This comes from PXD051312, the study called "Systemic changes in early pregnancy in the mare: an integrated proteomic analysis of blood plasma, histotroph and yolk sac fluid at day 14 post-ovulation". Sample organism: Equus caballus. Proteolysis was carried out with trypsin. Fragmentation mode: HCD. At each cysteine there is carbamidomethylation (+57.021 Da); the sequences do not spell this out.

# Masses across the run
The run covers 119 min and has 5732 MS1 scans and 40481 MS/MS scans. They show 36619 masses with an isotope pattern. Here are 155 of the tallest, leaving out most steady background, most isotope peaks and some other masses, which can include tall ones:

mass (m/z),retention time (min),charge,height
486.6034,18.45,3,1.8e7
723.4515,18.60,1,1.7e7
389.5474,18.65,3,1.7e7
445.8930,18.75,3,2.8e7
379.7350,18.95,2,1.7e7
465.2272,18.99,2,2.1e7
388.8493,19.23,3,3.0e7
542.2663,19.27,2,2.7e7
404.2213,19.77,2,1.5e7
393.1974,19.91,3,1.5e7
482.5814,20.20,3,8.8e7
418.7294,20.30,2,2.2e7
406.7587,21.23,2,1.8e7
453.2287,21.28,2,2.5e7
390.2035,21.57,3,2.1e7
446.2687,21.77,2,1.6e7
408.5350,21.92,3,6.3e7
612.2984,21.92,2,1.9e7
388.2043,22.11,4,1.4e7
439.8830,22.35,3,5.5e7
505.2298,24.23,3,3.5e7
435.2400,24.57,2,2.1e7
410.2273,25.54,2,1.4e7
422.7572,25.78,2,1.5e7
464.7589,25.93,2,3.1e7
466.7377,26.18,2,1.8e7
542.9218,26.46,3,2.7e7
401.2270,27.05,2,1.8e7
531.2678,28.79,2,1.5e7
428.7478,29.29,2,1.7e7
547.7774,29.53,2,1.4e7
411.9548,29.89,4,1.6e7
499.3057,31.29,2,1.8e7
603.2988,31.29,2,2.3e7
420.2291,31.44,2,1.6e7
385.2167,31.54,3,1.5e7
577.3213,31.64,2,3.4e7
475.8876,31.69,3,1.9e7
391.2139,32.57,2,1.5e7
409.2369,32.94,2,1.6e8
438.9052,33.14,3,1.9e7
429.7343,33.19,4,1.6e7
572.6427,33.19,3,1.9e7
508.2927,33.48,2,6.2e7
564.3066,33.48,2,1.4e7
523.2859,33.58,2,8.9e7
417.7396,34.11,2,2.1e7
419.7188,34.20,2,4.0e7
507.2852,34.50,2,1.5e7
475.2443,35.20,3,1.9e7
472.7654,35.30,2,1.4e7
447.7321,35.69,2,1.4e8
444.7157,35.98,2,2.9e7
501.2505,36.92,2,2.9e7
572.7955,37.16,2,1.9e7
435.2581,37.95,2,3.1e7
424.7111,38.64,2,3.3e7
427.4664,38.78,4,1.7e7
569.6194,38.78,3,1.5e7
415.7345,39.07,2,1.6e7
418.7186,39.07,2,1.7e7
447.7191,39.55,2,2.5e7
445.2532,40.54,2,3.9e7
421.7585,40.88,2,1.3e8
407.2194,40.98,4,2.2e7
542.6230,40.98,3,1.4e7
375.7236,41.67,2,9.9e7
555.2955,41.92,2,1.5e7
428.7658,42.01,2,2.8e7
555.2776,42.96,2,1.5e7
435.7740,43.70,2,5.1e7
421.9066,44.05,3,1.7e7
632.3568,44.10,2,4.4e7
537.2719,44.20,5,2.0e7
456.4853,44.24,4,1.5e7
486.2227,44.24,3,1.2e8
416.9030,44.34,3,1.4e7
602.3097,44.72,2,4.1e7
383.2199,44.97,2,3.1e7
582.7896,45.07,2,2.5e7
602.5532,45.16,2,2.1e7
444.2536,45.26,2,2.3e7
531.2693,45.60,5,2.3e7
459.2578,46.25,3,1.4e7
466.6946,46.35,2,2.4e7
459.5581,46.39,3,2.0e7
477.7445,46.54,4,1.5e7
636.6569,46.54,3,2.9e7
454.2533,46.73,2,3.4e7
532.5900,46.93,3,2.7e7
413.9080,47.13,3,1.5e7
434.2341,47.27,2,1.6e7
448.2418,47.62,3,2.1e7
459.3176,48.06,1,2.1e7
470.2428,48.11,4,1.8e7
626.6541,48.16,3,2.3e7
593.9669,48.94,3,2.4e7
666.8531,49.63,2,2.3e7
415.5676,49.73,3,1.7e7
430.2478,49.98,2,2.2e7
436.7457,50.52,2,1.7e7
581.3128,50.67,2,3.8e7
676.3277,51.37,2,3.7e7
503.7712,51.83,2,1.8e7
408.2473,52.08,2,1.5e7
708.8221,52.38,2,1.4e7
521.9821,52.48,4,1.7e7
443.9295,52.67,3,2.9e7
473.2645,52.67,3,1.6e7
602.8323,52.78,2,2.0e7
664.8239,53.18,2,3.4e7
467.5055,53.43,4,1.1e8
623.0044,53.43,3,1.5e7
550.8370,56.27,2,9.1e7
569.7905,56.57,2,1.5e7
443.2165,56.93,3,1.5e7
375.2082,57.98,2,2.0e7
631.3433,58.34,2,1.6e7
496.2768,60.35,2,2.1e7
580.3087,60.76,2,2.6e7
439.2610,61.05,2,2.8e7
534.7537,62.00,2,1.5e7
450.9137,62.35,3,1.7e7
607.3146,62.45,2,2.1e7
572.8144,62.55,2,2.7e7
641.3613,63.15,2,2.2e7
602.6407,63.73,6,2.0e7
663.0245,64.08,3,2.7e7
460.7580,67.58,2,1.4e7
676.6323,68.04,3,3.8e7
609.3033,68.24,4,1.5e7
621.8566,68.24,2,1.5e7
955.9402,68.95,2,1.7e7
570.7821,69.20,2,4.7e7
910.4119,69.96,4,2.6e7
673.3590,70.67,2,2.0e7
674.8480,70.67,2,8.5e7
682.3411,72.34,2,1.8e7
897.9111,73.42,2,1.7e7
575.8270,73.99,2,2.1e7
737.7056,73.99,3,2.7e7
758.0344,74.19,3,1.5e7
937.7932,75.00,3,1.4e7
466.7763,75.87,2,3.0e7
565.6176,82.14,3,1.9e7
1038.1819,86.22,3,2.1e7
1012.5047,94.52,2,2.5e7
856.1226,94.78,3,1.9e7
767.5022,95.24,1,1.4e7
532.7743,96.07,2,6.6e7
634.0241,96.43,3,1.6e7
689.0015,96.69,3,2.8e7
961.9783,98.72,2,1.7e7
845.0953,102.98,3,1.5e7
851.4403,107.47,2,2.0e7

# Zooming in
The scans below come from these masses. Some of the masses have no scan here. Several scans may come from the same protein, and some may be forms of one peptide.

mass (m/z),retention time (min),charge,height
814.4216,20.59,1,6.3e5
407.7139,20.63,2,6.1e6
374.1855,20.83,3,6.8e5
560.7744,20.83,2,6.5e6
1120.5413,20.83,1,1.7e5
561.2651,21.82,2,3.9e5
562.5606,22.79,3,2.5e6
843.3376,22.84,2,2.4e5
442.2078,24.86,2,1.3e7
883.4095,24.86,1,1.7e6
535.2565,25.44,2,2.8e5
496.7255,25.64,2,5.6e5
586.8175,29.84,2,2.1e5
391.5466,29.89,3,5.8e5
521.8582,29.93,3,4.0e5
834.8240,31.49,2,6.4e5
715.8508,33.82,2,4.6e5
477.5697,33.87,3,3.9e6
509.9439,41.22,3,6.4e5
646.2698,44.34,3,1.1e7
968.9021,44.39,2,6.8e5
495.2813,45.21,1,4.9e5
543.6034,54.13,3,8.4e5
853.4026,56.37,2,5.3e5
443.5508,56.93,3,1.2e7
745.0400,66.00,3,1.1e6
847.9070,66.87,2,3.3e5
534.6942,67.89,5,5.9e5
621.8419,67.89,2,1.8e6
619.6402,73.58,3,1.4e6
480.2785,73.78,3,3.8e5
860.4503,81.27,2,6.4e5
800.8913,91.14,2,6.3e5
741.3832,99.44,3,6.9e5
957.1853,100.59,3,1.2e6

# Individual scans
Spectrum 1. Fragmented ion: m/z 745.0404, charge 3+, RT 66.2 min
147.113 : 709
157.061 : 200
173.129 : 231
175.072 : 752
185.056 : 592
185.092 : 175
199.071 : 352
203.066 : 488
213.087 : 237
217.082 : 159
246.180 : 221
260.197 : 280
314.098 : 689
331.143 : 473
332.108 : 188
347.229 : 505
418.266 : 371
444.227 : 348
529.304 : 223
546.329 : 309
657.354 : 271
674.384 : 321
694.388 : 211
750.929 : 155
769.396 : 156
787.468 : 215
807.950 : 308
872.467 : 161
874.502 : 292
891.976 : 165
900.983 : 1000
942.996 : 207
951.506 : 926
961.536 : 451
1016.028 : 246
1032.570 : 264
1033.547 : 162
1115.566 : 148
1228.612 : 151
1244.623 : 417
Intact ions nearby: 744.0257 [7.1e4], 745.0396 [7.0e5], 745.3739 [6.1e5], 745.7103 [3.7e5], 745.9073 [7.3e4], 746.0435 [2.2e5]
Ions assigned: 147.113 is y1 +K | 260.197 is y2 +L | 347.229 is y3 +S | 418.266 is y4 +A | 546.329 is y5 +Q | 674.384 is y6 +Q | 787.468 is y7 +L | 874.502 is y8 +S | 961.536 is y9 +S | 1032.570 is y10 +A | 694.388 is y13^2 +RQA | 750.929 is y14^2 +I | 807.950 is y15^2 +N | 872.467 is y16^2 +E | 900.983 is y17^2 +G | 951.506 is y18^2 +T | 1016.028 is y19^2 +E | 203.066 is b2 +DS | 332.108 is b3 +E | 529.304 is y5-17 | 657.354 is y6-17 | 891.976 is y17-18^2 | 942.996 is y18-17^2 | 185.056 is b2-18 | 314.098 is b3-18 | 175.072 is a2 | 199.071 is internal-SE-18 | 217.082 is internal-SE
Suggested sequence: DSETGENIRQAASSLQQASLK
Match confidence: 0.99

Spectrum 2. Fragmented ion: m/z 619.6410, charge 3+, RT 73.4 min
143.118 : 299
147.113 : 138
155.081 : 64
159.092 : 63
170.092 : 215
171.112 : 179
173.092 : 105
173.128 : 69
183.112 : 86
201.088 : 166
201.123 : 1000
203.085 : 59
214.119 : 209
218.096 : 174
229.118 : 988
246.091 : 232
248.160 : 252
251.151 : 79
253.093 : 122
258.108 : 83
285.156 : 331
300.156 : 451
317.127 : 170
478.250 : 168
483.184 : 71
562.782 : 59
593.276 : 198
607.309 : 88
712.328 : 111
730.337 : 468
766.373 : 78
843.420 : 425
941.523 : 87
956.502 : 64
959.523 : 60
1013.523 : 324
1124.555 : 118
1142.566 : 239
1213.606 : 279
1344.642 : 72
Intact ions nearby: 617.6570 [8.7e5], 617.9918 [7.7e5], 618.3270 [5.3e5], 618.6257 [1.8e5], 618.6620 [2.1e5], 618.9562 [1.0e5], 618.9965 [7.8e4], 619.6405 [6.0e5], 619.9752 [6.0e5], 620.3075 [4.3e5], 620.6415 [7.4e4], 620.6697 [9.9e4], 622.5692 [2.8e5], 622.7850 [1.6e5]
Ions assigned: 147.113 is y1 +K | 248.160 is y2 +T | 478.250 is y4 +TE | 593.276 is y5 +D | 730.337 is y6 +H | 843.420 is y7 +I | 956.502 is y8 +I | 1013.523 is y9 +G | 1142.566 is y10 +E | 1213.606 is y11 +A | 607.309 is y11^2 | 1344.642 is y12 +M | 229.118 is b2 +VE | 300.156 is b3 +A | 712.328 is y6-18 | 1124.555 is y10-18 | 562.782 is y10-18^2 | 201.123 is a2 | 143.118 is internal-AV-28 | 171.112 is internal-AV | 173.092 is internal-EA-28 | 201.088 is internal-EA | 203.085 is internal-MA | 214.119 is internal-VN | 218.096 is internal-NM-28 | 246.091 is internal-NM | 251.151 is internal-IH | 253.093 is internal-HD | 258.108 is internal-AEG | 285.156 is internal-AVN | 317.127 is internal-NMA | 483.184 is internal-HDTE
Suggested sequence: VEAVNMAEGIIHDTETK
Match confidence: 0.99

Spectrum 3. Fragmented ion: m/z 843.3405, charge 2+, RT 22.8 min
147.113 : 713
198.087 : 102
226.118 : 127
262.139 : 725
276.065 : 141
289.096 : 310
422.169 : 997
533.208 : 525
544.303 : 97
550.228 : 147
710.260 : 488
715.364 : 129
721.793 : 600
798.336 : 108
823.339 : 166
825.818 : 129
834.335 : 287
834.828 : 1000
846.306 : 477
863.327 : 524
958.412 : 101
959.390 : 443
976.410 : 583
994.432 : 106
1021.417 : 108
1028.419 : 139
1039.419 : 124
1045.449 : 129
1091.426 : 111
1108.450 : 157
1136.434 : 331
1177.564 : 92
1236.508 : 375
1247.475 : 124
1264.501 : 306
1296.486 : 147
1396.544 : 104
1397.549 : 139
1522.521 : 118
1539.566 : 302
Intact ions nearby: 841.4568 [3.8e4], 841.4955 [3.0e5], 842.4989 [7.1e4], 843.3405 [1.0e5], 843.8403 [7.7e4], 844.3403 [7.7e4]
Ions assigned: 147.113 is y1 +K | 262.139 is y2 +D | 422.169 is y3 +C | 550.228 is y4 +Q | 710.260 is y5 +C | 823.339 is y6 +L | 1039.419 is y8 +SE | 721.793 is y11^2 +SCR | 863.327 is b7 | 976.410 is b8 +L | 1136.434 is b9 +C | 1264.501 is b10 +Q | 1539.566 is b12 +CD | 533.208 is y4-17 | 1021.417 is y8-18 | 846.306 is b7-17 | 958.412 is b8-18 | 959.390 is b8-17 | 1247.475 is b10-17 | 1522.521 is b12-17 | 1108.450 is a9 | 1236.508 is a10 | 834.335 is parent-18^2 | 834.828 is parent-17^2 | 276.065 is internal-CD | 289.096 is internal-CQ
Suggested sequence: QDSCRSELCQCDK
Match confidence: 0.99

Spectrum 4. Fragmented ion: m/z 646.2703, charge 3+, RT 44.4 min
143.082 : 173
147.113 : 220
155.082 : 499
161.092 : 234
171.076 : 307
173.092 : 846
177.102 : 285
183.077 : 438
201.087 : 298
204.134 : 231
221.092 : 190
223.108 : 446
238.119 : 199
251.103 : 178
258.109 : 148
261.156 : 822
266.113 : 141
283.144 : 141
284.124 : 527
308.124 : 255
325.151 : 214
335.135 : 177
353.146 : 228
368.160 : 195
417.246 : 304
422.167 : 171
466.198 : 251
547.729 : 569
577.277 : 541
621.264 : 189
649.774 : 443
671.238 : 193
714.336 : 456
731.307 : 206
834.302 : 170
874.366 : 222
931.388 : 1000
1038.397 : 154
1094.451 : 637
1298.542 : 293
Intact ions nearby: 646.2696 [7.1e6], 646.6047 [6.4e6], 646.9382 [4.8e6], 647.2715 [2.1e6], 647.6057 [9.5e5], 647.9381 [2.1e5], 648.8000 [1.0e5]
Ions assigned: 147.113 is y1 +K | 204.134 is y2 +G | 261.156 is y3 +G | 417.246 is y5 +GV | 577.277 is y6 +C | 714.336 is y7 +H | 874.366 is y8 +C | 931.388 is y9 +G | 466.198 is y9^2 | 1094.451 is y10 +Y | 547.729 is y10^2 | 621.264 is y11^2 +F | 1298.542 is y12 +G | 649.774 is y12^2 | 731.307 is y13^2 +Y | 201.087 is b2 +EA | 183.077 is b2-18 | 284.124 is b3-18 | 173.092 is a2 | 221.092 is internal-YG | 223.108 is internal-SY-28 | 251.103 is internal-SY | 308.124 is internal-SYG | 368.160 is internal-YGF
Suggested sequence: EATSSYGFYGCHCGVGGK
Match confidence: 0.99

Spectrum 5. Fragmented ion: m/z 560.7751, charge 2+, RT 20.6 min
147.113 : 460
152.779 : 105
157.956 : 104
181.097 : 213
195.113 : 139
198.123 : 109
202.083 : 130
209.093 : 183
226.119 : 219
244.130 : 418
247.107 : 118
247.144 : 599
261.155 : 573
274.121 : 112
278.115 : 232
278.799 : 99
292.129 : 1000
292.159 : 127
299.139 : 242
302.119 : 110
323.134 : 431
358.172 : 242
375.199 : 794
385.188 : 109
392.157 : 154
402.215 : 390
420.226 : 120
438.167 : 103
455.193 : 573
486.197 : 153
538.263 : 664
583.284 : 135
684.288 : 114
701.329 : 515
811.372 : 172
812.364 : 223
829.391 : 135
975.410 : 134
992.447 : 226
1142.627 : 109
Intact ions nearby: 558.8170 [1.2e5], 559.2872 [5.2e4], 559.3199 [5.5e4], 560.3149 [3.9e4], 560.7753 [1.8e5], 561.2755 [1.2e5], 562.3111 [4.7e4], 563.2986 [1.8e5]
Ions assigned: 147.113 is y1 +K | 261.155 is y2 +N | 375.199 is y3 +N | 538.263 is y4 +Y | 701.329 is y5 +Y | 829.391 is y6 +Q | 992.447 is y7 +Y | 420.226 is b3 +KYQ | 583.284 is b4 +Y | 244.130 is y2-17 | 358.172 is y3-17 | 684.288 is y5-17 | 812.364 is y6-17 | 975.410 is y7-17 | 402.215 is b3-18 | 278.115 is internal-YN | 292.129 is internal-YQ | 392.157 is internal-YNN | 455.193 is internal-YQY
Suggested sequence: KYQYYNNK
Match confidence: 0.99

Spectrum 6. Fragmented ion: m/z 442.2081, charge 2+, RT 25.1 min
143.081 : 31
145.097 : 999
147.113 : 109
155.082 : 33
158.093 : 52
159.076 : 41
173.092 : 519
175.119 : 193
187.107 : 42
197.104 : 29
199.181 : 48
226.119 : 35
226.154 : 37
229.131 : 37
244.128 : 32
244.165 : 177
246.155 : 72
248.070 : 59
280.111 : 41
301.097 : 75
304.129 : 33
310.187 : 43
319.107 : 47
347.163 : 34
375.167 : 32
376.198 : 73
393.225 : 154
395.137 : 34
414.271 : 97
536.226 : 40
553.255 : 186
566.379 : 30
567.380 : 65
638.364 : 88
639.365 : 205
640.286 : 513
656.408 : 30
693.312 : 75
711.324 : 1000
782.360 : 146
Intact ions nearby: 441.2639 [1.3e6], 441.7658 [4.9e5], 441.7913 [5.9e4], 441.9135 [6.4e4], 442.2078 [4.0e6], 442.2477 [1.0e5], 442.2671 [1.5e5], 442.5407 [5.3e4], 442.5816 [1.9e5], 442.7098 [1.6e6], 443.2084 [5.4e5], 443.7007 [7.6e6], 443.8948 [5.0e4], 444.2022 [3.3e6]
Ions assigned: 175.119 is y1 +R | 246.155 is y2 +A | 393.225 is y3 +F | 553.255 is y4 +C | 640.286 is y5 +S | 711.324 is y6 +A | 782.360 is y7 +A | 173.092 is b2 +TA | 244.128 is b3 +A | 158.093 is y1-17 | 229.131 is y2-17 | 376.198 is y3-17 | 536.226 is y4-17 | 693.312 is y6-18 | 347.163 is y6-18^2 | 155.082 is b2-18 | 226.119 is b3-18 | 145.097 is a2 | 143.081 is internal-AA | 159.076 is internal-AS | 248.070 is internal-SC | 301.097 is internal-ASC-18 | 319.107 is internal-ASC | 395.137 is internal-SCF
Suggested sequence: TAASCFAR
Match confidence: 0.99

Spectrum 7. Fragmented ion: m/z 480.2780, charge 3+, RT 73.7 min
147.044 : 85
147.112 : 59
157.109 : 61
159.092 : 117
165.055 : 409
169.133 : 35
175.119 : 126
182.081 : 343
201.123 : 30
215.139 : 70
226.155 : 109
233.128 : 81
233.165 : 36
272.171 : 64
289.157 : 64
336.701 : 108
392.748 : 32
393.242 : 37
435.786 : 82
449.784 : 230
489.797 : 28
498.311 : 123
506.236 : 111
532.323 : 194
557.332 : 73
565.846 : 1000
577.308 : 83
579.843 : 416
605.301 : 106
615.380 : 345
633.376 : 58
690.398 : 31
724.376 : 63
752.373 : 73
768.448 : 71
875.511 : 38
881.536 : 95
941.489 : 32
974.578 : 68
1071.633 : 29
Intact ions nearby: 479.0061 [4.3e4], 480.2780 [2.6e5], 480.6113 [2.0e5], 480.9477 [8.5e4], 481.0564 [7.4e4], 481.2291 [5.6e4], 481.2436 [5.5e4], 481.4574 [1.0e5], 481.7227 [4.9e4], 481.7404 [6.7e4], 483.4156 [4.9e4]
Ions assigned: 182.081 is y1 +Y | 336.701 is b5^2 | 393.242 is b6^2 +I | 449.784 is b7^2 +L | 498.311 is b8^2 +P | 579.843 is b9^2 +Y | 768.448 is b6-17 | 881.536 is b7-17 | 489.797 is b8-17^2
Suggested sequence: RVPYRILPYVY
Match confidence: 0.99

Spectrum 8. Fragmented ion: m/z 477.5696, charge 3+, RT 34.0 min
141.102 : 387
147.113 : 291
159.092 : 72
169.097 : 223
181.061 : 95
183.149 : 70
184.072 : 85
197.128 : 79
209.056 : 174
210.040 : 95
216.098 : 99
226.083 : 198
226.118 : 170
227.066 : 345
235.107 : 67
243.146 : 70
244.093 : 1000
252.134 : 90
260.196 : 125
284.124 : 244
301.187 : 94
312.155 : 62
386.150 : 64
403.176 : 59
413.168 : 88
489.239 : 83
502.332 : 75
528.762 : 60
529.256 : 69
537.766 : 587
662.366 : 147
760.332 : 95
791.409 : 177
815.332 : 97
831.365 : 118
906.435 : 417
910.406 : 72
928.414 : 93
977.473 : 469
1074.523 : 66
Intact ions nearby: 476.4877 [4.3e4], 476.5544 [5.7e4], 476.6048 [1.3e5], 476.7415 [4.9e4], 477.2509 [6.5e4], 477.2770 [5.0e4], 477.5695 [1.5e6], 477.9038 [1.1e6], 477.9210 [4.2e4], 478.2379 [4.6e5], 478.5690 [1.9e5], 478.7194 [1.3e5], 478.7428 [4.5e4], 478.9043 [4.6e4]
Ions assigned: 147.113 is y1 +K | 260.196 is y2 +L | 502.332 is y4 +NK | 662.366 is y5 +C | 791.409 is y6 +E | 906.435 is y7 +D | 977.473 is y8 +A | 489.239 is y8^2 | 1074.523 is y9 +P | 537.766 is y9^2 | 244.093 is b2 +DQ | 528.762 is y9-18^2 | 529.256 is y9-17^2 | 226.083 is b2-18 | 227.066 is b2-17 | 216.098 is a2 | 141.102 is internal-PA-28 | 169.097 is internal-PA | 243.146 is internal-NK | 284.124 is internal-PAD | 403.176 is internal-CNK | 413.168 is internal-PADE
Suggested sequence: DQLPADECNKLK
Match confidence: 0.99

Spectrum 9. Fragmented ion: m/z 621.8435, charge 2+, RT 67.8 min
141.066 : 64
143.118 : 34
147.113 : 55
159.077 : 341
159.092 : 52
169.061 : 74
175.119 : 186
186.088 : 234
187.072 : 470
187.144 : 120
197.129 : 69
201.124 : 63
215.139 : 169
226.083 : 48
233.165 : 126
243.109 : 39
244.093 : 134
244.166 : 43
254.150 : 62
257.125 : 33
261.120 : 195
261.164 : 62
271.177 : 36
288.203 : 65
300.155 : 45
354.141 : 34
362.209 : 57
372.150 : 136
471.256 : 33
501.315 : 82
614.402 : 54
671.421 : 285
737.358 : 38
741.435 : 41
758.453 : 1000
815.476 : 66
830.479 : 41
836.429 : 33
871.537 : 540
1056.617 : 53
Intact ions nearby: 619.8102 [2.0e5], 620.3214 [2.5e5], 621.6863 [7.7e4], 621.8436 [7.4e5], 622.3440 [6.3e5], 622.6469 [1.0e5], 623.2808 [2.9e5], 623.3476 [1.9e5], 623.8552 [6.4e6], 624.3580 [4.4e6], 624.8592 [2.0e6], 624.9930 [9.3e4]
Ions assigned: 175.119 is y1 +R | 288.203 is y2 +L | 501.315 is y4 +NV | 614.402 is y5 +L | 671.421 is y6 +G | 758.453 is y7 +S | 871.537 is y8 +I | 1056.617 is y10 +GQ | 187.072 is b2 +DA | 244.093 is b3 +G | 372.150 is b4 +Q | 271.177 is y2-17 | 169.061 is b2-18 | 226.083 is b3-18 | 354.141 is b4-18 | 159.077 is a2 | 186.088 is internal-GQ | 201.124 is internal-IS | 257.125 is internal-AGQ
Suggested sequence: DAGQISGLNVLR
Match confidence: 0.99

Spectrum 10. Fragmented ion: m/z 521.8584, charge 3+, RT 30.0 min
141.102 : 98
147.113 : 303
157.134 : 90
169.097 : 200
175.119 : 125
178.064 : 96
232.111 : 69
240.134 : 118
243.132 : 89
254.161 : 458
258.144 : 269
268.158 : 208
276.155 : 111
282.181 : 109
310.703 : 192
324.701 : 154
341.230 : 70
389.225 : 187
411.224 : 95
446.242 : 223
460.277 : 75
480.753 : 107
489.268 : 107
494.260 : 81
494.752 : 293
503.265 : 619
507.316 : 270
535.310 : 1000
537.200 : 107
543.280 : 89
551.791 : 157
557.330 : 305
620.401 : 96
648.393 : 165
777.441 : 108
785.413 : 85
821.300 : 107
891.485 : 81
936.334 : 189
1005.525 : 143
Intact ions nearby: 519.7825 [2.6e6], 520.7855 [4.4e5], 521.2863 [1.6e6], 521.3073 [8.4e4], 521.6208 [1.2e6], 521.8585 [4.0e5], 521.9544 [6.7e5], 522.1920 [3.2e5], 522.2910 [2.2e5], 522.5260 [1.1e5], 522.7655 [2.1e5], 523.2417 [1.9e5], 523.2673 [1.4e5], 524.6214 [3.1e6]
Ions assigned: 175.119 is y1 +R | 821.300 is y5 | 936.334 is y6 +D | 537.200 is y7^2 +H
Suggested sequence: CCVAHDCCYYR
Match confidence: 0.85

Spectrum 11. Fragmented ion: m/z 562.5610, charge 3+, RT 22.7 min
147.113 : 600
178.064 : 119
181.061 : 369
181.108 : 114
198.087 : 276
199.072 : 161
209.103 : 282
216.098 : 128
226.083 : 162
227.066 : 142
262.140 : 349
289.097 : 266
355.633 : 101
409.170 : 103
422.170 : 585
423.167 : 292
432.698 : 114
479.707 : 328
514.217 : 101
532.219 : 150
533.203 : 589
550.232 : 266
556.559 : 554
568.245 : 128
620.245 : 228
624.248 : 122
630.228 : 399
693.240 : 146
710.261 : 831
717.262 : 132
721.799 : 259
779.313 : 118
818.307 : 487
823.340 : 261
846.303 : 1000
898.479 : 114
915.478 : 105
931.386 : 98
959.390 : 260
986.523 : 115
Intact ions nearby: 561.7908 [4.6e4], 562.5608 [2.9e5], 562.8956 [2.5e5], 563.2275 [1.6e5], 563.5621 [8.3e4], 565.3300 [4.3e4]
Same neutral mass as scan 3, at another charge and at about the same time. The peaks in common include that scan's y1, y2, y3, y4, y5, y6 and y11^2.
Ions assigned: 147.113 is y1 +K | 262.140 is y2 +D | 422.170 is y3 +C | 550.232 is y4 +Q | 710.261 is y5 +C | 355.633 is y5^2 | 823.340 is y6 +L | 721.799 is y11^2 | 779.313 is y12^2 +D | 532.219 is y4-18 | 533.203 is y4-17 | 693.240 is y5-17 | 226.083 is b2-18 | 227.066 is b2-17 | 630.228 is b5-17 | 717.262 is b6-17 | 846.303 is b7-17 | 423.167 is b7-18^2 | 959.390 is b8-17 | 479.707 is b8-18^2 | 624.248 is b10-17^2 | 216.098 is a2 | 556.559 is parent-18^3 | 289.097 is internal-CQ
Suggested sequence: QDSCRSELCQCDK
Match confidence: 0.99

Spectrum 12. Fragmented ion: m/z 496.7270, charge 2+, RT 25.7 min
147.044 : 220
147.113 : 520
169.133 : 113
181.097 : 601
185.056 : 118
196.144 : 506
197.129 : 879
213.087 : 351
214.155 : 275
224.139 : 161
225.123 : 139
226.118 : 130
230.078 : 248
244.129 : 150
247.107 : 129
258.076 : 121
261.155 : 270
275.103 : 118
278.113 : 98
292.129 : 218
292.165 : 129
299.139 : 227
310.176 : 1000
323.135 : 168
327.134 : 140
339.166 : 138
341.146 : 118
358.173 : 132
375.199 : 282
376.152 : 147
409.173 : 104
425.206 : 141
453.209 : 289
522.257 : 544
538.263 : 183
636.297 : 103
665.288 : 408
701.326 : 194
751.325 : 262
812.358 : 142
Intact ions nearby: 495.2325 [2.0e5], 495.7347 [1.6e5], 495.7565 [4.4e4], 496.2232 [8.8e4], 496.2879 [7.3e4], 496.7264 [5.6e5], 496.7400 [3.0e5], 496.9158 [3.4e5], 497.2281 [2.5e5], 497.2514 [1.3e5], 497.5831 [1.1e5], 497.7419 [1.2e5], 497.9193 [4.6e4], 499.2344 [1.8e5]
Against scan 5, the neutral mass is about 128.10 Da lighter. Recurring here: that scan's y1, y2, y3, y4 and y5. Moved by the same mass: that scan's b3 to 292.129 (b2 here).
Ions assigned: 147.113 is y1 +K | 261.155 is y2 +N | 375.199 is y3 +N | 538.263 is y4 +Y | 701.326 is y5 +Y | 292.129 is b2 +YQ | 244.129 is y2-17 | 358.173 is y3-17 | 812.358 is y6-17 | 275.103 is b2-17
Suggested sequence: YQYYNNK
Match confidence: 0.99
Likely interfering peptide: QIDNPDYK [z=2] - 310.176 is y2 | 425.206 is y3 | 522.257 is y4 | 636.297 is y5 | 751.325 is y6

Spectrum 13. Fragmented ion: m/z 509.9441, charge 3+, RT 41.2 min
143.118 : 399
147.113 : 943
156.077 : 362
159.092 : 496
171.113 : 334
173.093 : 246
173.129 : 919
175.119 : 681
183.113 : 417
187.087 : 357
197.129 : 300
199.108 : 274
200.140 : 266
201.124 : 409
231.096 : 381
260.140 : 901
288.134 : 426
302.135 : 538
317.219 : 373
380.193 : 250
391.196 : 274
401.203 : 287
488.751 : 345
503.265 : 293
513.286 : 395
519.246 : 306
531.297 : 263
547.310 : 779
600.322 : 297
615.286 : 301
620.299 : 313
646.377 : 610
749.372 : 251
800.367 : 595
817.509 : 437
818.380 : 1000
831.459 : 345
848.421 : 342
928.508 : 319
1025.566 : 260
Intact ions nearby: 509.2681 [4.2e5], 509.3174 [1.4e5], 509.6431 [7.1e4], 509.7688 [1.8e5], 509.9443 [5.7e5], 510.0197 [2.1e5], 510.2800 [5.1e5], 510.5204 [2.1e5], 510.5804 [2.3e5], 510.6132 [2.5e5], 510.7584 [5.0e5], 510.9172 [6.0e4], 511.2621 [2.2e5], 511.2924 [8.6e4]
Ions assigned: 147.113 is y1 +K | 317.219 is y3 +AV | 547.310 is y5 +TE | 646.377 is y6 +V | 831.459 is y8 +GQ | 928.508 is y9 +P | 1025.566 is y10 +P | 513.286 is y10^2 | 288.134 is b2 +TW | 503.265 is b4 +KS | 600.322 is b5 +P | 260.140 is a2 | 302.135 is internal-TEA | 380.193 is internal-PPGQ | 401.203 is internal-VTEA | 159.092 is immonium W
Suggested sequence: TWKSPPGQVTEAVK
Match confidence: 0.99

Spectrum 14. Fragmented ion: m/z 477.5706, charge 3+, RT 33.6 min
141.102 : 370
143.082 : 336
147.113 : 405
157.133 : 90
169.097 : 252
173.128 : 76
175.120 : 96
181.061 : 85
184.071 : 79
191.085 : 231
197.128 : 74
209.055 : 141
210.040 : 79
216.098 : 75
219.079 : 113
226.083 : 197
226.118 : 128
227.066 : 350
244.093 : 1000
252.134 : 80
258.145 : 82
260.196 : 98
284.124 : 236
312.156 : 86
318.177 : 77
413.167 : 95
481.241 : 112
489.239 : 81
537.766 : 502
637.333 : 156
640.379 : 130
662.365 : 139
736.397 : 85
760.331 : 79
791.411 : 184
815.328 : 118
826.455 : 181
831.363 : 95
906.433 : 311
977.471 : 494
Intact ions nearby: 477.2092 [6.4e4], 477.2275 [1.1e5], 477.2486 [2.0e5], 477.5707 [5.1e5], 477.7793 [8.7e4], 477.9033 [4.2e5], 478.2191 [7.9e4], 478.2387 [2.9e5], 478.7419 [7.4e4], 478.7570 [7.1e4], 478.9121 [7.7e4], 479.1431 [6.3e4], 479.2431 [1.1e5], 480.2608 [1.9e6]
Same precursor as scan 8 and at about the same time. Recurring here: that scan's y1, y2, y5, y6, y7, y8, y8^2 and y9^2.
Ions assigned: 147.113 is y1 +K | 260.196 is y2 +L | 662.365 is y5 +CNK | 791.411 is y6 +E | 906.433 is y7 +D | 977.471 is y8 +A | 489.239 is y8^2 | 537.766 is y9^2 +P | 244.093 is b2 +DQ | 226.083 is b2-18 | 227.066 is b2-17 | 216.098 is a2 | 141.102 is internal-PA-28 | 169.097 is internal-PA | 284.124 is internal-PAD | 413.167 is internal-PADE
Suggested sequence: DQLPADECNKLK
Match confidence: 0.99

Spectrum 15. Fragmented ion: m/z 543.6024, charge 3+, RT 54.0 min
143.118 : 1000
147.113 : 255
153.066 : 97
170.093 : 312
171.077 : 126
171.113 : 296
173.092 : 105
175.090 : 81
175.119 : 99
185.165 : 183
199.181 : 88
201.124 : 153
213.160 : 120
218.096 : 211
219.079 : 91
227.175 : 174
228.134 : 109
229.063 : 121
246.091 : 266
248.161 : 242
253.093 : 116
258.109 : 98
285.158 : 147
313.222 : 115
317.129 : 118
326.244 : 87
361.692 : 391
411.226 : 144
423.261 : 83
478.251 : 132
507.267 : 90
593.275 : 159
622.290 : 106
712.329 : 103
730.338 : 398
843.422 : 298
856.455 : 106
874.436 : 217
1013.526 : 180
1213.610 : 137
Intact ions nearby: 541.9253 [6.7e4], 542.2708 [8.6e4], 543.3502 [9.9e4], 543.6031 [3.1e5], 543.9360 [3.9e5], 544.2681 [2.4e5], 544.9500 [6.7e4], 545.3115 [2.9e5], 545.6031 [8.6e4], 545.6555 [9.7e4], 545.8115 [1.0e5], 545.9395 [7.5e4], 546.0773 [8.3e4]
Compared with scan 2, the neutral mass is about 228.12 Da lighter. Recurring here: scan 2's y1, y2, y4, y5, y6, y7, y9 and y11.
Ions assigned: 147.113 is y1 +K | 248.161 is y2 +T | 478.251 is y4 +TE | 593.275 is y5 +D | 730.338 is y6 +H | 843.422 is y7 +I | 1013.526 is y9 +GI | 507.267 is y9^2 | 1213.610 is y11 +AE | 171.113 is b2 +AV | 285.158 is b3 +N | 712.329 is y6-18 | 143.118 is a2 | 199.181 is internal-II-28 | 218.096 is internal-NM-28 | 227.175 is internal-II | 246.091 is internal-NM | 253.093 is internal-HD | 258.109 is internal-AEG | 317.129 is internal-NMA
Suggested sequence: AVNMAEGIIHDTETK
Match confidence: 0.99

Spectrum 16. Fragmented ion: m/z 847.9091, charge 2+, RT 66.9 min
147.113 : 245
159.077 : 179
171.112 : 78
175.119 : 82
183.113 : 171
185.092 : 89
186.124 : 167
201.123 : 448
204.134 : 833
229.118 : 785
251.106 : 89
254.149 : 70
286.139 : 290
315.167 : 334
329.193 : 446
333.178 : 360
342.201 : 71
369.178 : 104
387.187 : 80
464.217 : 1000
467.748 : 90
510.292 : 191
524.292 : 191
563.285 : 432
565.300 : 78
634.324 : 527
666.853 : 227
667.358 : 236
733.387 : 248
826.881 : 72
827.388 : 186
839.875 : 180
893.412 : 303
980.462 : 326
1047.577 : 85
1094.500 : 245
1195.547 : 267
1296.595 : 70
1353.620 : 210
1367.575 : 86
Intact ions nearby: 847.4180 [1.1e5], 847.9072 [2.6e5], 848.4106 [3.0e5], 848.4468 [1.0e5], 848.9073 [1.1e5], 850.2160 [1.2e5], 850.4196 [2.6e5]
Ions assigned: 147.113 is y1 +K | 204.134 is y2 +G | 333.178 is y3 +E | 464.217 is y4 +M | 563.285 is y5 +V | 634.324 is y6 +A | 733.387 is y7 +V | 980.462 is y9 +SC | 1094.500 is y10 +N | 1195.547 is y11 +T | 1296.595 is y12 +T | 1353.620 is y13 +G | 229.118 is b2 +ID | 342.201 is b3 +L | 186.124 is y2-18 | 315.167 is y3-18 | 201.123 is a2 | 159.077 is internal-GT | 171.112 is internal-LG | 286.139 is internal-DLG | 387.187 is internal-DLGT
Suggested sequence: IDLGTTNSCVAVMEGK
Match confidence: 0.99

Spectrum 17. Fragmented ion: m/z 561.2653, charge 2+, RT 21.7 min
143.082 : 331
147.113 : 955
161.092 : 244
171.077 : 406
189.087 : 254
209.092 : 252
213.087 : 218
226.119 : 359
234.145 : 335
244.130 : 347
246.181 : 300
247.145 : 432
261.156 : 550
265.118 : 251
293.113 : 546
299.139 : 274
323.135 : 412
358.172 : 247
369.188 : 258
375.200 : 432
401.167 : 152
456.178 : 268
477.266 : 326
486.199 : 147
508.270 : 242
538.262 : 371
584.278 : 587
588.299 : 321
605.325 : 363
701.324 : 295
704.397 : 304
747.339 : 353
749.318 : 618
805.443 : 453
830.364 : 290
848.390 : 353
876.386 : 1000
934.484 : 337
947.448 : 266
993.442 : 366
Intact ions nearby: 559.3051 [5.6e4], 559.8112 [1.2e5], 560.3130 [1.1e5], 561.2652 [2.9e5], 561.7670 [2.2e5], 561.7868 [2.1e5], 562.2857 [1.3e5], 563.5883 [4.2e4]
Relative to scan 5, this peptide measures about 0.98 Da heavier. The peaks in common include scan 5's y1, y2, y3, y4 and y5. Shifted by that mass: that scan's b4 to 584.278, y6 to 830.364, y7 to 993.442.
Ions assigned: 147.113 is y1 +K | 261.156 is y2 +N | 375.200 is y3 +N | 538.262 is y4 +Y | 701.324 is y5 +Y | 830.364 is y6 +Q(+0.98) | 993.442 is y7 +Y | 584.278 is b4 | 747.339 is b5 +Y | 244.130 is y2-17 | 358.172 is y3-17 | 456.178 is internal-YQ(+0.98)Y
Suggested sequence: KYQ(+0.98)YYNNK
Match confidence: 0.99

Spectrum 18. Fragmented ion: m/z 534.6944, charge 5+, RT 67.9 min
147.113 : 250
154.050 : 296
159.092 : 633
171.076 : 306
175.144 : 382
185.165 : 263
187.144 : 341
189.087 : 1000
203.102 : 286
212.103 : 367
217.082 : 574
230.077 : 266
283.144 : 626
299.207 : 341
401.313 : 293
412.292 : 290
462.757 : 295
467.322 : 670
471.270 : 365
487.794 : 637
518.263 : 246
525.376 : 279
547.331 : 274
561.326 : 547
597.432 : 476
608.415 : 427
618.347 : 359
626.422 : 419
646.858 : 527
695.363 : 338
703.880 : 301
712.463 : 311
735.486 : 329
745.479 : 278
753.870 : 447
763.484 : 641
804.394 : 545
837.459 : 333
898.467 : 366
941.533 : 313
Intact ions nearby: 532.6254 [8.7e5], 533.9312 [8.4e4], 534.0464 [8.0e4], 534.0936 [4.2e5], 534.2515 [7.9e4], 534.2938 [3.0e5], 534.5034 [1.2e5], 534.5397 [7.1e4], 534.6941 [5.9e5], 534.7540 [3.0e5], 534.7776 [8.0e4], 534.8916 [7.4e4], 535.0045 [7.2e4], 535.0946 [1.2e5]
Ions assigned: no assignments
Suggested sequence: no peptide assigned

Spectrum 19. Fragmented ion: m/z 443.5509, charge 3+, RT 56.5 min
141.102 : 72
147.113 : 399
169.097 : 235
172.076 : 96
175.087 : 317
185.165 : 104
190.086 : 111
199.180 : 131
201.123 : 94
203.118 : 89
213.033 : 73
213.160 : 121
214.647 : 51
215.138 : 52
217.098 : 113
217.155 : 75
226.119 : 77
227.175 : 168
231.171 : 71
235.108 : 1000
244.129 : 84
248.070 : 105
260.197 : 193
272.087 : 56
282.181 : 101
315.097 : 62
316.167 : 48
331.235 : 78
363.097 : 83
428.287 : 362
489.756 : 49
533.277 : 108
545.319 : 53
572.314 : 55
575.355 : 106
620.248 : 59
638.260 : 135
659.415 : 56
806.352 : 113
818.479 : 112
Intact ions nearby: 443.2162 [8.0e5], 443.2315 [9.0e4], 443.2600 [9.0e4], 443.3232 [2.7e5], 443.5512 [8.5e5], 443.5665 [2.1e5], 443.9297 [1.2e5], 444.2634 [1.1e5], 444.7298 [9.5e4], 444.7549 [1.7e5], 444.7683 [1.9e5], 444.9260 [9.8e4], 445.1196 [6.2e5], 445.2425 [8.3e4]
Ions assigned: no assignments
Suggested sequence: no reliable match

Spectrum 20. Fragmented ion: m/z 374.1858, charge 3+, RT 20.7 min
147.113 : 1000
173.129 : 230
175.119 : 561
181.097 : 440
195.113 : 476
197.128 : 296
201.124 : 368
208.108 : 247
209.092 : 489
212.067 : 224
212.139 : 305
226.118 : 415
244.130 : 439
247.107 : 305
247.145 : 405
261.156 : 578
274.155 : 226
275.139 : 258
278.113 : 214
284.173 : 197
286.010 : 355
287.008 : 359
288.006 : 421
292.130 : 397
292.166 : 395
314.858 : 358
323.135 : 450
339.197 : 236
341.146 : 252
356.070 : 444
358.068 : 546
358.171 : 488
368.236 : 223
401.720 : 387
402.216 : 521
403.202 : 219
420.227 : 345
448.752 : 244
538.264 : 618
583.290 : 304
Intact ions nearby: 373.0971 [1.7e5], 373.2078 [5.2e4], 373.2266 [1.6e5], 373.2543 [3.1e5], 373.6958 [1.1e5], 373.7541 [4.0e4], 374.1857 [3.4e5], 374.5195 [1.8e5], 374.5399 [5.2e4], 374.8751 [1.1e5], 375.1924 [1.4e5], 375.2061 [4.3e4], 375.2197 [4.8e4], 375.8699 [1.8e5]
The same neutral mass as scan 5, in a different charge state and at about the same time. Recurring here: scan 5's b3, b4, y1, y2 and y4.
Ions assigned: 147.113 is y1 +K | 261.156 is y2 +N | 538.264 is y4 +YN | 292.166 is b2 +KY | 420.227 is b3 +Q | 583.290 is b4 +Y | 244.130 is y2-17 | 358.171 is y3-17 | 274.155 is b2-18 | 275.139 is b2-17 | 402.216 is b3-18 | 403.202 is b3-17
Suggested sequence: KYQYYNNK
Match confidence: 0.98

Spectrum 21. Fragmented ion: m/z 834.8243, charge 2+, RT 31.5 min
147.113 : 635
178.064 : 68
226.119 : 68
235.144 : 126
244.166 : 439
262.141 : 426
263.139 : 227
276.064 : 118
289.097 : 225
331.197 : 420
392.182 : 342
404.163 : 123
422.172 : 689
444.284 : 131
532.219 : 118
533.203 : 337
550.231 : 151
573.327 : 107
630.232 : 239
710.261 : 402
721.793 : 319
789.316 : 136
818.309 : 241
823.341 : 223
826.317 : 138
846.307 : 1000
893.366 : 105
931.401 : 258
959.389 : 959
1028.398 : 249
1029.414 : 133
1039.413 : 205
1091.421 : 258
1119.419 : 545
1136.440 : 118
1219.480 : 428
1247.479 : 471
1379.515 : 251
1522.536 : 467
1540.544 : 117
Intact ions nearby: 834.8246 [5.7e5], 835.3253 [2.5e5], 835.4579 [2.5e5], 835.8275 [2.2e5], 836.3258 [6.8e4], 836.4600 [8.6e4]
Relative to scan 11, this peptide measures about 17.03 Da lighter. Recurring here: that scan's y1, y2, y3, y4, y5, y6 and y11^2.
Ions assigned: 147.113 is y1 +K | 262.141 is y2 +D | 422.172 is y3 +C | 550.231 is y4 +Q | 710.261 is y5 +C | 823.341 is y6 +L | 1039.413 is y8 +SE | 721.793 is y11^2 +SCR | 630.232 is b5 | 846.307 is b7 +SE | 959.389 is b8 +L | 1119.419 is b9 +C | 1247.479 is b10 +Q | 1522.536 is b12 +CD | 404.163 is y3-18 | 532.219 is y4-18 | 533.203 is y4-17 | 818.309 is a7 | 1091.421 is a9 | 1219.480 is a10 | 826.317 is parent-17^2 | 276.064 is internal-CD | 289.097 is internal-CQ
Suggested sequence: (-17.03)-QDSCRSELCQCDK
Match confidence: 0.99

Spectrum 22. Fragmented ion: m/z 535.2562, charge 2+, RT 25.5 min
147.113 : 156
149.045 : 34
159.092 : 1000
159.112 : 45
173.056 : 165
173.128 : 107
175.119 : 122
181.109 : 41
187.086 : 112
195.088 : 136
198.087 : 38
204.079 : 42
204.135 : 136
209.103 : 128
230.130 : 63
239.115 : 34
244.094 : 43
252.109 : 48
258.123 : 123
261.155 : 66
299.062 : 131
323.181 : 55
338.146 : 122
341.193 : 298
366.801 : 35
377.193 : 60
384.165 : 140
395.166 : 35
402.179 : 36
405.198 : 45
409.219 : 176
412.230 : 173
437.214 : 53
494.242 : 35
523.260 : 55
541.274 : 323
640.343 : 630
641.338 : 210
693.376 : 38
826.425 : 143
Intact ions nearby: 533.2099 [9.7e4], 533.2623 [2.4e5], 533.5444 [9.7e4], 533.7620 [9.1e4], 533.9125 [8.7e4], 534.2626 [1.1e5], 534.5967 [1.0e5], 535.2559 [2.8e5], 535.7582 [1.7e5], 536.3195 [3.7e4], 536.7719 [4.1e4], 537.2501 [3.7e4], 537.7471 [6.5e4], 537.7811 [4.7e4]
Ions assigned: 147.113 is y1 +K | 204.135 is y2 +G | 341.193 is y3 +H | 412.230 is y4 +A | 541.274 is y5 +E | 640.343 is y6 +V | 826.425 is y7 +W | 173.056 is b2 +GD | 244.094 is b3 +A | 323.181 is y3-18 | 523.260 is y5-18 | 405.198 is y7-17^2 | 181.109 is internal-AH-28 | 195.088 is internal-HG | 209.103 is internal-AH | 230.130 is internal-AW-28 | 258.123 is internal-AW | 338.146 is internal-EAH | 395.166 is internal-EAHG | 437.214 is internal-VEAH | 159.092 is immonium W
Suggested sequence: GDAWVEAHGK
Match confidence: 0.99

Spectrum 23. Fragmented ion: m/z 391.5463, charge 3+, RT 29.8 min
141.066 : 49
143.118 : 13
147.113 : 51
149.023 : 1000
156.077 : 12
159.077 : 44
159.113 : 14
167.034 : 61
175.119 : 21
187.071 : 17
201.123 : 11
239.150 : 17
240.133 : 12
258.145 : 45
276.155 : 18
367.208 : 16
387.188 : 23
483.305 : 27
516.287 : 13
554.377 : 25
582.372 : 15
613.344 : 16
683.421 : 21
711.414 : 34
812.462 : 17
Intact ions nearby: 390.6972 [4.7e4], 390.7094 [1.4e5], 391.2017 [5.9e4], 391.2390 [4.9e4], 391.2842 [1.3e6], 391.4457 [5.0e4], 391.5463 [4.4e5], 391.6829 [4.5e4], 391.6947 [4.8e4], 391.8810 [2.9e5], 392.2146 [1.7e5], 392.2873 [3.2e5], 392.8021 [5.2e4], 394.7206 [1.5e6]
Ions assigned: 147.113 is y1 +K | 276.155 is y2 +E | 187.071 is b2 +GE | 387.188 is y3-18 | 159.077 is a2 | 258.145 is a3
Suggested sequence: GEVRLNVEEK
Match confidence: 0.90

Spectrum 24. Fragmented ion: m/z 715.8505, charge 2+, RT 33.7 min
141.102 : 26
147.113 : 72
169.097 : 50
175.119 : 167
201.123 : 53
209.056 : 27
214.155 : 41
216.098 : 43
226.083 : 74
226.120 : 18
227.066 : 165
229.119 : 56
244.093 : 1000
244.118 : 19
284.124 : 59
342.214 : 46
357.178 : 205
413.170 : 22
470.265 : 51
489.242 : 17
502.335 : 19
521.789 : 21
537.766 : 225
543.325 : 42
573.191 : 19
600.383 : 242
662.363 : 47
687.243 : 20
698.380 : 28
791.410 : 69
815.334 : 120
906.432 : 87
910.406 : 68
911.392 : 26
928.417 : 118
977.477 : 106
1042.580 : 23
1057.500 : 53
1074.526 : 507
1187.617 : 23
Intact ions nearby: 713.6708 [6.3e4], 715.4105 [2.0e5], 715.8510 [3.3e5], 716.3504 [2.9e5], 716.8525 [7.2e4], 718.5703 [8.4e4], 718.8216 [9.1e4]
Same neutral mass as scan 8, in a different charge state and at about the same time. Recurring here: scan 8's y4, y5, y6, y7, y8, y8^2, y9 and y9^2.
Ions assigned: 147.113 is y1 +K | 502.335 is y4 +NKL | 662.363 is y5 +C | 791.410 is y6 +E | 906.432 is y7 +D | 977.477 is y8 +A | 489.242 is y8^2 | 1074.526 is y9 +P | 537.766 is y9^2 | 1187.617 is y10 +L | 244.093 is b2 +DQ | 357.178 is b3 +L | 1057.500 is y9-17 | 226.083 is b2-18 | 227.066 is b2-17 | 216.098 is a2 | 141.102 is internal-PA-28 | 169.097 is internal-PA | 284.124 is internal-PAD | 413.170 is internal-PADE | 687.243 is internal-PADECN
Suggested sequence: DQLPADECNKLK
Match confidence: 0.99

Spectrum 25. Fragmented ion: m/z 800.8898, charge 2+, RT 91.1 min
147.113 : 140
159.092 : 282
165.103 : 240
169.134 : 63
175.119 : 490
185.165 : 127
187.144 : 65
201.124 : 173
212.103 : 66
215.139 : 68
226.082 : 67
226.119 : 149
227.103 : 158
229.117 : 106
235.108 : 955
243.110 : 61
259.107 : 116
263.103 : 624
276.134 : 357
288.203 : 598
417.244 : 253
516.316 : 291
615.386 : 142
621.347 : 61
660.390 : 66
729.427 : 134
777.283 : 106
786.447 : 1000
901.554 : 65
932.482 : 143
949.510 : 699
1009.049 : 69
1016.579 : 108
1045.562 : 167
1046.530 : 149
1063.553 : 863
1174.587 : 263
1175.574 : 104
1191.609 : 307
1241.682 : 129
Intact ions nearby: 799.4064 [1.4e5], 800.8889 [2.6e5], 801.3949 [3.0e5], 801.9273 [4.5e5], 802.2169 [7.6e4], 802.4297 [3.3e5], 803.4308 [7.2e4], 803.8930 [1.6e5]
Ions assigned: 175.119 is y1 +R | 288.203 is y2 +L | 417.244 is y3 +E | 516.316 is y4 +V | 615.386 is y5 +V | 729.427 is y6 +N | 786.447 is y7 +G | 949.510 is y8 +Y | 1063.553 is y9 +N | 1191.609 is y10 +Q | 263.103 is b2 +DF | 932.482 is y8-17 | 1046.530 is y9-17 | 1174.587 is y10-17 | 235.108 is a2 | 201.124 is internal-VE-28 | 229.117 is internal-VE | 243.110 is internal-QN | 276.134 is internal-FQ
Suggested sequence: DFFQNYGNVVELR
Match confidence: 0.99

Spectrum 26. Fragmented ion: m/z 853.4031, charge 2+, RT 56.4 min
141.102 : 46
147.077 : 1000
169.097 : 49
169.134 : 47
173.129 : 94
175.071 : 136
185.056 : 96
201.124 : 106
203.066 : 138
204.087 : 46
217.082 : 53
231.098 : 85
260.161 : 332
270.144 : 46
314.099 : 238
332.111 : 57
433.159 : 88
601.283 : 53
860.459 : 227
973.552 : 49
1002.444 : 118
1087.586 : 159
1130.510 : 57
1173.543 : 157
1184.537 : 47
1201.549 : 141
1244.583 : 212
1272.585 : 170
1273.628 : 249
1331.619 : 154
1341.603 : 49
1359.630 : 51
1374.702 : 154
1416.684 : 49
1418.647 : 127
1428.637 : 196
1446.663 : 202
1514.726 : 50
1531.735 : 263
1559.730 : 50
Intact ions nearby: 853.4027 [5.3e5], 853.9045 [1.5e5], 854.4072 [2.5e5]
Relative to scan 1, the neutral mass is about 527.31 Da lighter. The peaks in common include scan 1's b2 and b3. Moved by the same mass: scan 1's y6 to 147.077 (y1 here), y7 to 260.161 (y2 here).
Ions assigned: 147.077 is y1 +Q | 260.161 is y2 +L | 860.459 is y8 | 973.552 is y9 +I | 1087.586 is y10 +N | 1374.702 is y13 +TGE | 203.066 is b2 +DS | 332.111 is b3 +E | 433.159 is b4 +T | 1002.444 is b9 | 1130.510 is b10 +Q | 1201.549 is b11 +A | 601.283 is b11^2 | 1272.585 is b12 +A | 1359.630 is b13 +S | 1446.663 is b14 +S | 1559.730 is b15 +L | 185.056 is b2-18 | 314.099 is b3-18 | 1184.537 is b11-17 | 1341.603 is b13-18 | 1428.637 is b14-18 | 175.071 is a2 | 1244.583 is a12 | 1331.619 is a13 | 1418.647 is a14 | 1531.735 is a15 | 173.129 is internal-SL-28 | 201.124 is internal-SL | 217.082 is internal-SE | 231.098 is internal-ET
Suggested sequence: DSETGENIRQAASSLQ
Match confidence: 0.99

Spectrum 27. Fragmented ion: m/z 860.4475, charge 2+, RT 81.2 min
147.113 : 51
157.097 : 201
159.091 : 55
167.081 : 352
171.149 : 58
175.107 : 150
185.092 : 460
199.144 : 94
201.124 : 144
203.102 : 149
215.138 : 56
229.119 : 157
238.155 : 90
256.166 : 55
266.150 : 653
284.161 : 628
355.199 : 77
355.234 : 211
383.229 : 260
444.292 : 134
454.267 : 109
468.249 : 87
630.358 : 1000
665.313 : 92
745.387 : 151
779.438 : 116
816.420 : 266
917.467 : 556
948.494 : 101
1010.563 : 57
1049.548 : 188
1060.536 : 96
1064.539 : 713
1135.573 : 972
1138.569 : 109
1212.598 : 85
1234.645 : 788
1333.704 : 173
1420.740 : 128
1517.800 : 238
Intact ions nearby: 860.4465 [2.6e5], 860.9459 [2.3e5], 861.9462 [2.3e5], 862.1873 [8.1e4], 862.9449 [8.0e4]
Ions assigned: 175.107 is y2 +VG | 444.292 is y4 +RL | 630.358 is y6 +GE | 745.387 is y7 +D | 816.420 is y8 +A | 917.467 is y9 +T | 1064.539 is y10 +F | 1135.573 is y11 +A | 1234.645 is y12 +V | 1333.704 is y13 +V | 1420.740 is y14 +S | 1517.800 is y15 +P | 203.102 is b2 +TT | 157.097 is y2-18 | 185.092 is b2-18 | 468.249 is b5-18 | 171.149 is internal-VV-28 | 199.144 is internal-VV | 266.150 is internal-PSV-18 | 284.161 is internal-PSV | 383.229 is internal-PSVV | 454.267 is internal-PSVVA
Suggested sequence: TTPSVVAFTADGERLVG
Match confidence: 0.99

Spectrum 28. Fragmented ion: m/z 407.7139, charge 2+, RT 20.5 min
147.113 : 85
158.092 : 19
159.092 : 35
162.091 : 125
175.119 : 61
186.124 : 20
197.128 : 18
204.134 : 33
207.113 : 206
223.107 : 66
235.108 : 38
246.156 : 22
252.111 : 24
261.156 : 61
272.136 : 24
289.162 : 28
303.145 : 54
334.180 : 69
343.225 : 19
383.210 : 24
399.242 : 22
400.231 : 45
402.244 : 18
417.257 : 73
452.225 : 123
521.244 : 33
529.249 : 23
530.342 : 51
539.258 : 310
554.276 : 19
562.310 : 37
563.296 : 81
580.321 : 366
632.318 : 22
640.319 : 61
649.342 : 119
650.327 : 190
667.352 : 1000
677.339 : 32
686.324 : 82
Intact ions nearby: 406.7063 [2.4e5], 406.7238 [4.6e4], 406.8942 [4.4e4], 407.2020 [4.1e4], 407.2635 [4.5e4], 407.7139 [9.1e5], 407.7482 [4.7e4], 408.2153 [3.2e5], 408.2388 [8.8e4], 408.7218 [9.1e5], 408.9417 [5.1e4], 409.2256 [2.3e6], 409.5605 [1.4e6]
Ions assigned: 147.113 is y1 +K | 204.134 is y2 +G | 261.156 is y3 +G | 417.257 is y4 +R | 580.321 is y5 +Y | 667.352 is y6 +S | 334.180 is y6^2 | 235.108 is b2 +FS | 554.276 is b4 +YR | 186.124 is y2-18 | 400.231 is y4-17 | 563.296 is y5-17 | 649.342 is y6-18 | 650.327 is y6-17 | 207.113 is a2
Suggested sequence: FSYRGGK
Match confidence: 0.99

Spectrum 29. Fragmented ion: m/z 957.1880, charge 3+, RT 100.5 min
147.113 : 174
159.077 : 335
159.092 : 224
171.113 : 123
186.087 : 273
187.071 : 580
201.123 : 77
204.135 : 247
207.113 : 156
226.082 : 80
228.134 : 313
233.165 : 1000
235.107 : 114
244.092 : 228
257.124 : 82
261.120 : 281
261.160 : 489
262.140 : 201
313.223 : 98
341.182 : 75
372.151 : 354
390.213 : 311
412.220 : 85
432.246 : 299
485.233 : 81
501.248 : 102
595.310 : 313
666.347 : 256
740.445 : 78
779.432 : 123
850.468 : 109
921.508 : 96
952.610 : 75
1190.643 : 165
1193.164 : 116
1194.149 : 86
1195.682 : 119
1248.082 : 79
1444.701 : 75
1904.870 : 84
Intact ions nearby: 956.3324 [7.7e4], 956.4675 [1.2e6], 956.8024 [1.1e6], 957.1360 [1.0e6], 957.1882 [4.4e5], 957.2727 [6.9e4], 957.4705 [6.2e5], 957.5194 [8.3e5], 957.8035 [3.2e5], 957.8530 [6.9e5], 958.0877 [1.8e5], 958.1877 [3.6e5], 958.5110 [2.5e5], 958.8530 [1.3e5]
Compared with scan 9, the neutral mass is about 1626.87 Da heavier. The peaks in common include that scan's b2, b3 and b4.
Ions assigned: 147.113 is y1 +K | 262.140 is y2 +D | 432.246 is y4 +GL | 595.310 is y5 +Y | 666.347 is y6 +A | 779.432 is y7 +L | 850.468 is y8 +A | 921.508 is y9 +A | 1190.643 is y12 +PTA | 1193.164 is y23^2 | 187.071 is b2 +DA | 244.092 is b3 +G | 372.151 is b4 +Q | 485.233 is b5 +I | 226.082 is b3-18 | 159.077 is a2 | 171.113 is internal-GL | 186.087 is internal-GQ | 201.123 is internal-IS | 207.113 is internal-AY-28 | 228.134 is internal-LN | 235.107 is internal-AY | 257.124 is internal-AGQ | 341.182 is internal-PTAA | 412.220 is internal-PTAAA
Suggested sequence: DAGQISGLNVLRVINEPTAAALAYGLDK
Match confidence: 0.90

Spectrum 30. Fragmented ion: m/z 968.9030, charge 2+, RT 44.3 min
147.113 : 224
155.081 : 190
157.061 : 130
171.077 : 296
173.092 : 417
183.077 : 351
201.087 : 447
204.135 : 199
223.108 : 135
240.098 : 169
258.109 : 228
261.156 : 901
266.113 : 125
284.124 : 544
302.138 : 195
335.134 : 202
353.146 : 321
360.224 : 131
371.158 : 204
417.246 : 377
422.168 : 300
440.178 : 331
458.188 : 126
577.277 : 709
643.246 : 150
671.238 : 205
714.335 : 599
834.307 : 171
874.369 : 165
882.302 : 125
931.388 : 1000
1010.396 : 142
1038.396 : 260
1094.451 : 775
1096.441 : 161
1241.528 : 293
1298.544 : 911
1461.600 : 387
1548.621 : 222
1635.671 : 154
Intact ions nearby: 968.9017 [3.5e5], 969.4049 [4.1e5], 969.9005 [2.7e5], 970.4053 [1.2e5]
The same neutral mass as scan 4, at another charge and at about the same time. Shared peaks include scan 4's y3, y5, y6, y7, y8, y9, y10 and y12.
Ions assigned: 147.113 is y1 +K | 204.135 is y2 +G | 261.156 is y3 +G | 360.224 is y4 +V | 417.246 is y5 +G | 577.277 is y6 +C | 714.335 is y7 +H | 874.369 is y8 +C | 931.388 is y9 +G | 1094.451 is y10 +Y | 1241.528 is y11 +F | 1298.544 is y12 +G | 1461.600 is y13 +Y | 1635.671 is y15 +SS | 201.087 is b2 +EA | 302.138 is b3 +T | 183.077 is b2-18 | 284.124 is b3-18 | 371.158 is b4-18 | 458.188 is b5-18 | 173.092 is a2
Suggested sequence: EATSSYGFYGCHCGVGGK
Match confidence: 0.99

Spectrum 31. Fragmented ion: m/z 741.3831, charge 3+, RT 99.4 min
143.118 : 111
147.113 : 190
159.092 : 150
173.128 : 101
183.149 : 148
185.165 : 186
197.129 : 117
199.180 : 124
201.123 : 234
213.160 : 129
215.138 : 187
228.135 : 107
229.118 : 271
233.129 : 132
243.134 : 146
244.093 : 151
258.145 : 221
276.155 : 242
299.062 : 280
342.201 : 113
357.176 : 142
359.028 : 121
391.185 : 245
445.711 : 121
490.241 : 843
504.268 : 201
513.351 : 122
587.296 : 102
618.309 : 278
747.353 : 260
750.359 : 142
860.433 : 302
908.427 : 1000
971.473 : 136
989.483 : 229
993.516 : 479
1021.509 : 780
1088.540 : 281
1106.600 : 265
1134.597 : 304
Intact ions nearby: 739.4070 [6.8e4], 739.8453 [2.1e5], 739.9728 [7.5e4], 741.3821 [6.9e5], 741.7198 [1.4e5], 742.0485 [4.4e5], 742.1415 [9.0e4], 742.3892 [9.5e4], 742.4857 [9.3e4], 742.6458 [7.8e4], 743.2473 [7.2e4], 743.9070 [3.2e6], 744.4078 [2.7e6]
Ions assigned: 147.113 is y1 +K | 276.155 is y2 +E | 391.185 is y3 +D | 504.268 is y4 +L | 618.309 is y5 +N | 747.353 is y6 +E | 860.433 is y7 +L | 989.483 is y8 +E | 1088.540 is y9 +V | 490.241 is b4 | 587.296 is b5 +P | 750.359 is b6 +Y | 908.427 is b8 +TG | 1021.509 is b9 +L | 1134.597 is b10 +L | 258.145 is y2-18 | 971.473 is y8-18 | 445.711 is b8-18^2 | 993.516 is a9 | 1106.600 is a10 | 185.165 is internal-LV-28 | 201.123 is internal-VE-28 | 213.160 is internal-LV | 215.138 is internal-EL-28 | 228.135 is internal-NL | 229.118 is internal-VE | 243.134 is internal-EL | 244.093 is internal-EN | 342.201 is internal-LVE | 357.176 is internal-LEN
Suggested sequence: ARFDPYTGLLVELENLDEK
Match confidence: 0.99

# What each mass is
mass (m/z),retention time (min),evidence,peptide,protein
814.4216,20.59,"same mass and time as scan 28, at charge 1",FSYRGGK,PLA2G2A
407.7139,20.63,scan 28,FSYRGGK,PLA2G2A
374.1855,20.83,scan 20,KYQYYNNK,PLA2G2A
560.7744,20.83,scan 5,KYQYYNNK,PLA2G2A
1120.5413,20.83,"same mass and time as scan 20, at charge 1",KYQYYNNK,PLA2G2A
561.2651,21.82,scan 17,KYQ(+0.98)YYNNK,PLA2G2A
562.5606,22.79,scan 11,QDSCRSELCQCDK,PLA2G2A
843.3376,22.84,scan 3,QDSCRSELCQCDK,PLA2G2A
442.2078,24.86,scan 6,TAASCFAR,PLA2G2A
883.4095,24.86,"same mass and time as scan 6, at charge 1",TAASCFAR,PLA2G2A
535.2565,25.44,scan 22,GDAWVEAHGK,HSPA9
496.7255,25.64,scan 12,YQYYNNK,PLA2G2A
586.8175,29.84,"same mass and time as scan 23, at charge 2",GEVRLNVEEK,G3BP1
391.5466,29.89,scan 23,GEVRLNVEEK,G3BP1
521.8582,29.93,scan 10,CCVAHDCCYYR,PLA2G2A
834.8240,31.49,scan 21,(-17.03)-QDSCRSELCQCDK,PLA2G2A
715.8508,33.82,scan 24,DQLPADECNKLK,HSPA9
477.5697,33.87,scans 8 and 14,DQLPADECNKLK,HSPA9
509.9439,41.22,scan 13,TWKSPPGQVTEAVK,AKR1B1
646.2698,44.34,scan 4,EATSSYGFYGCHCGVGGK,PLA2G2A
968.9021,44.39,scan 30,EATSSYGFYGCHCGVGGK,PLA2G2A
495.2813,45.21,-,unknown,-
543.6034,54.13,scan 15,AVNMAEGIIHDTETK,HSPA9
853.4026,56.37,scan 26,DSETGENIRQAASSLQ,HSPA9
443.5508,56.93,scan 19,unknown,-
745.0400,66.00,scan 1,DSETGENIRQAASSLQQASLK,HSPA9
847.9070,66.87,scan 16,IDLGTTNSCVAVMEGK,HSPA9
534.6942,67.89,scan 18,unknown,-
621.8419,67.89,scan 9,DAGQISGLNVLR,HSPA9
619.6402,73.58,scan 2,VEAVNMAEGIIHDTETK,HSPA9
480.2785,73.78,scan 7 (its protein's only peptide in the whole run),RVPYRILPYVY,TM7SF2 (rests on one peptide)
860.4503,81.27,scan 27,TTPSVVAFTADGERLVG,HSPA9
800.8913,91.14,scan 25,DFFQNYGNVVELR,G3BP1
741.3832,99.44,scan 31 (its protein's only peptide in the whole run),ARFDPYTGLLVELENLDEK,MAN2B1 (rests on one peptide)
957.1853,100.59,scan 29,DAGQISGLNVLRVINEPTAAALAYGLDK,HSPA9

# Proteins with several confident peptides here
- Scans 1, 2, 8, 9, 14, 15, 16, 22, 24, 26, 27 and 29: 10 peptides of Stress-70 protein, mitochondrial (HSPA9, F7C373). These scans cover residues 58-73, 86-102, 150-159, 207-234, 579-595, 601-612 and 626-646 of its 679 residues.
- Scans 3, 4, 5, 6, 10, 11, 12, 17, 20, 21, 28 and 30: 7 peptides of Phospholipase A2 (PLA2G2A, A0A9L0RFD9). These scans cover residues 132-149, 159-169, 184-190, 196-216 and 224-231 of its 240 residues.
- Scans 23 and 25: 2 peptides of Ras GTPase-activating protein-binding protein 1 (G3BP1, A0A9L0RQY4). These scans cover residues 403-415 and 449-458 of its 511 residues.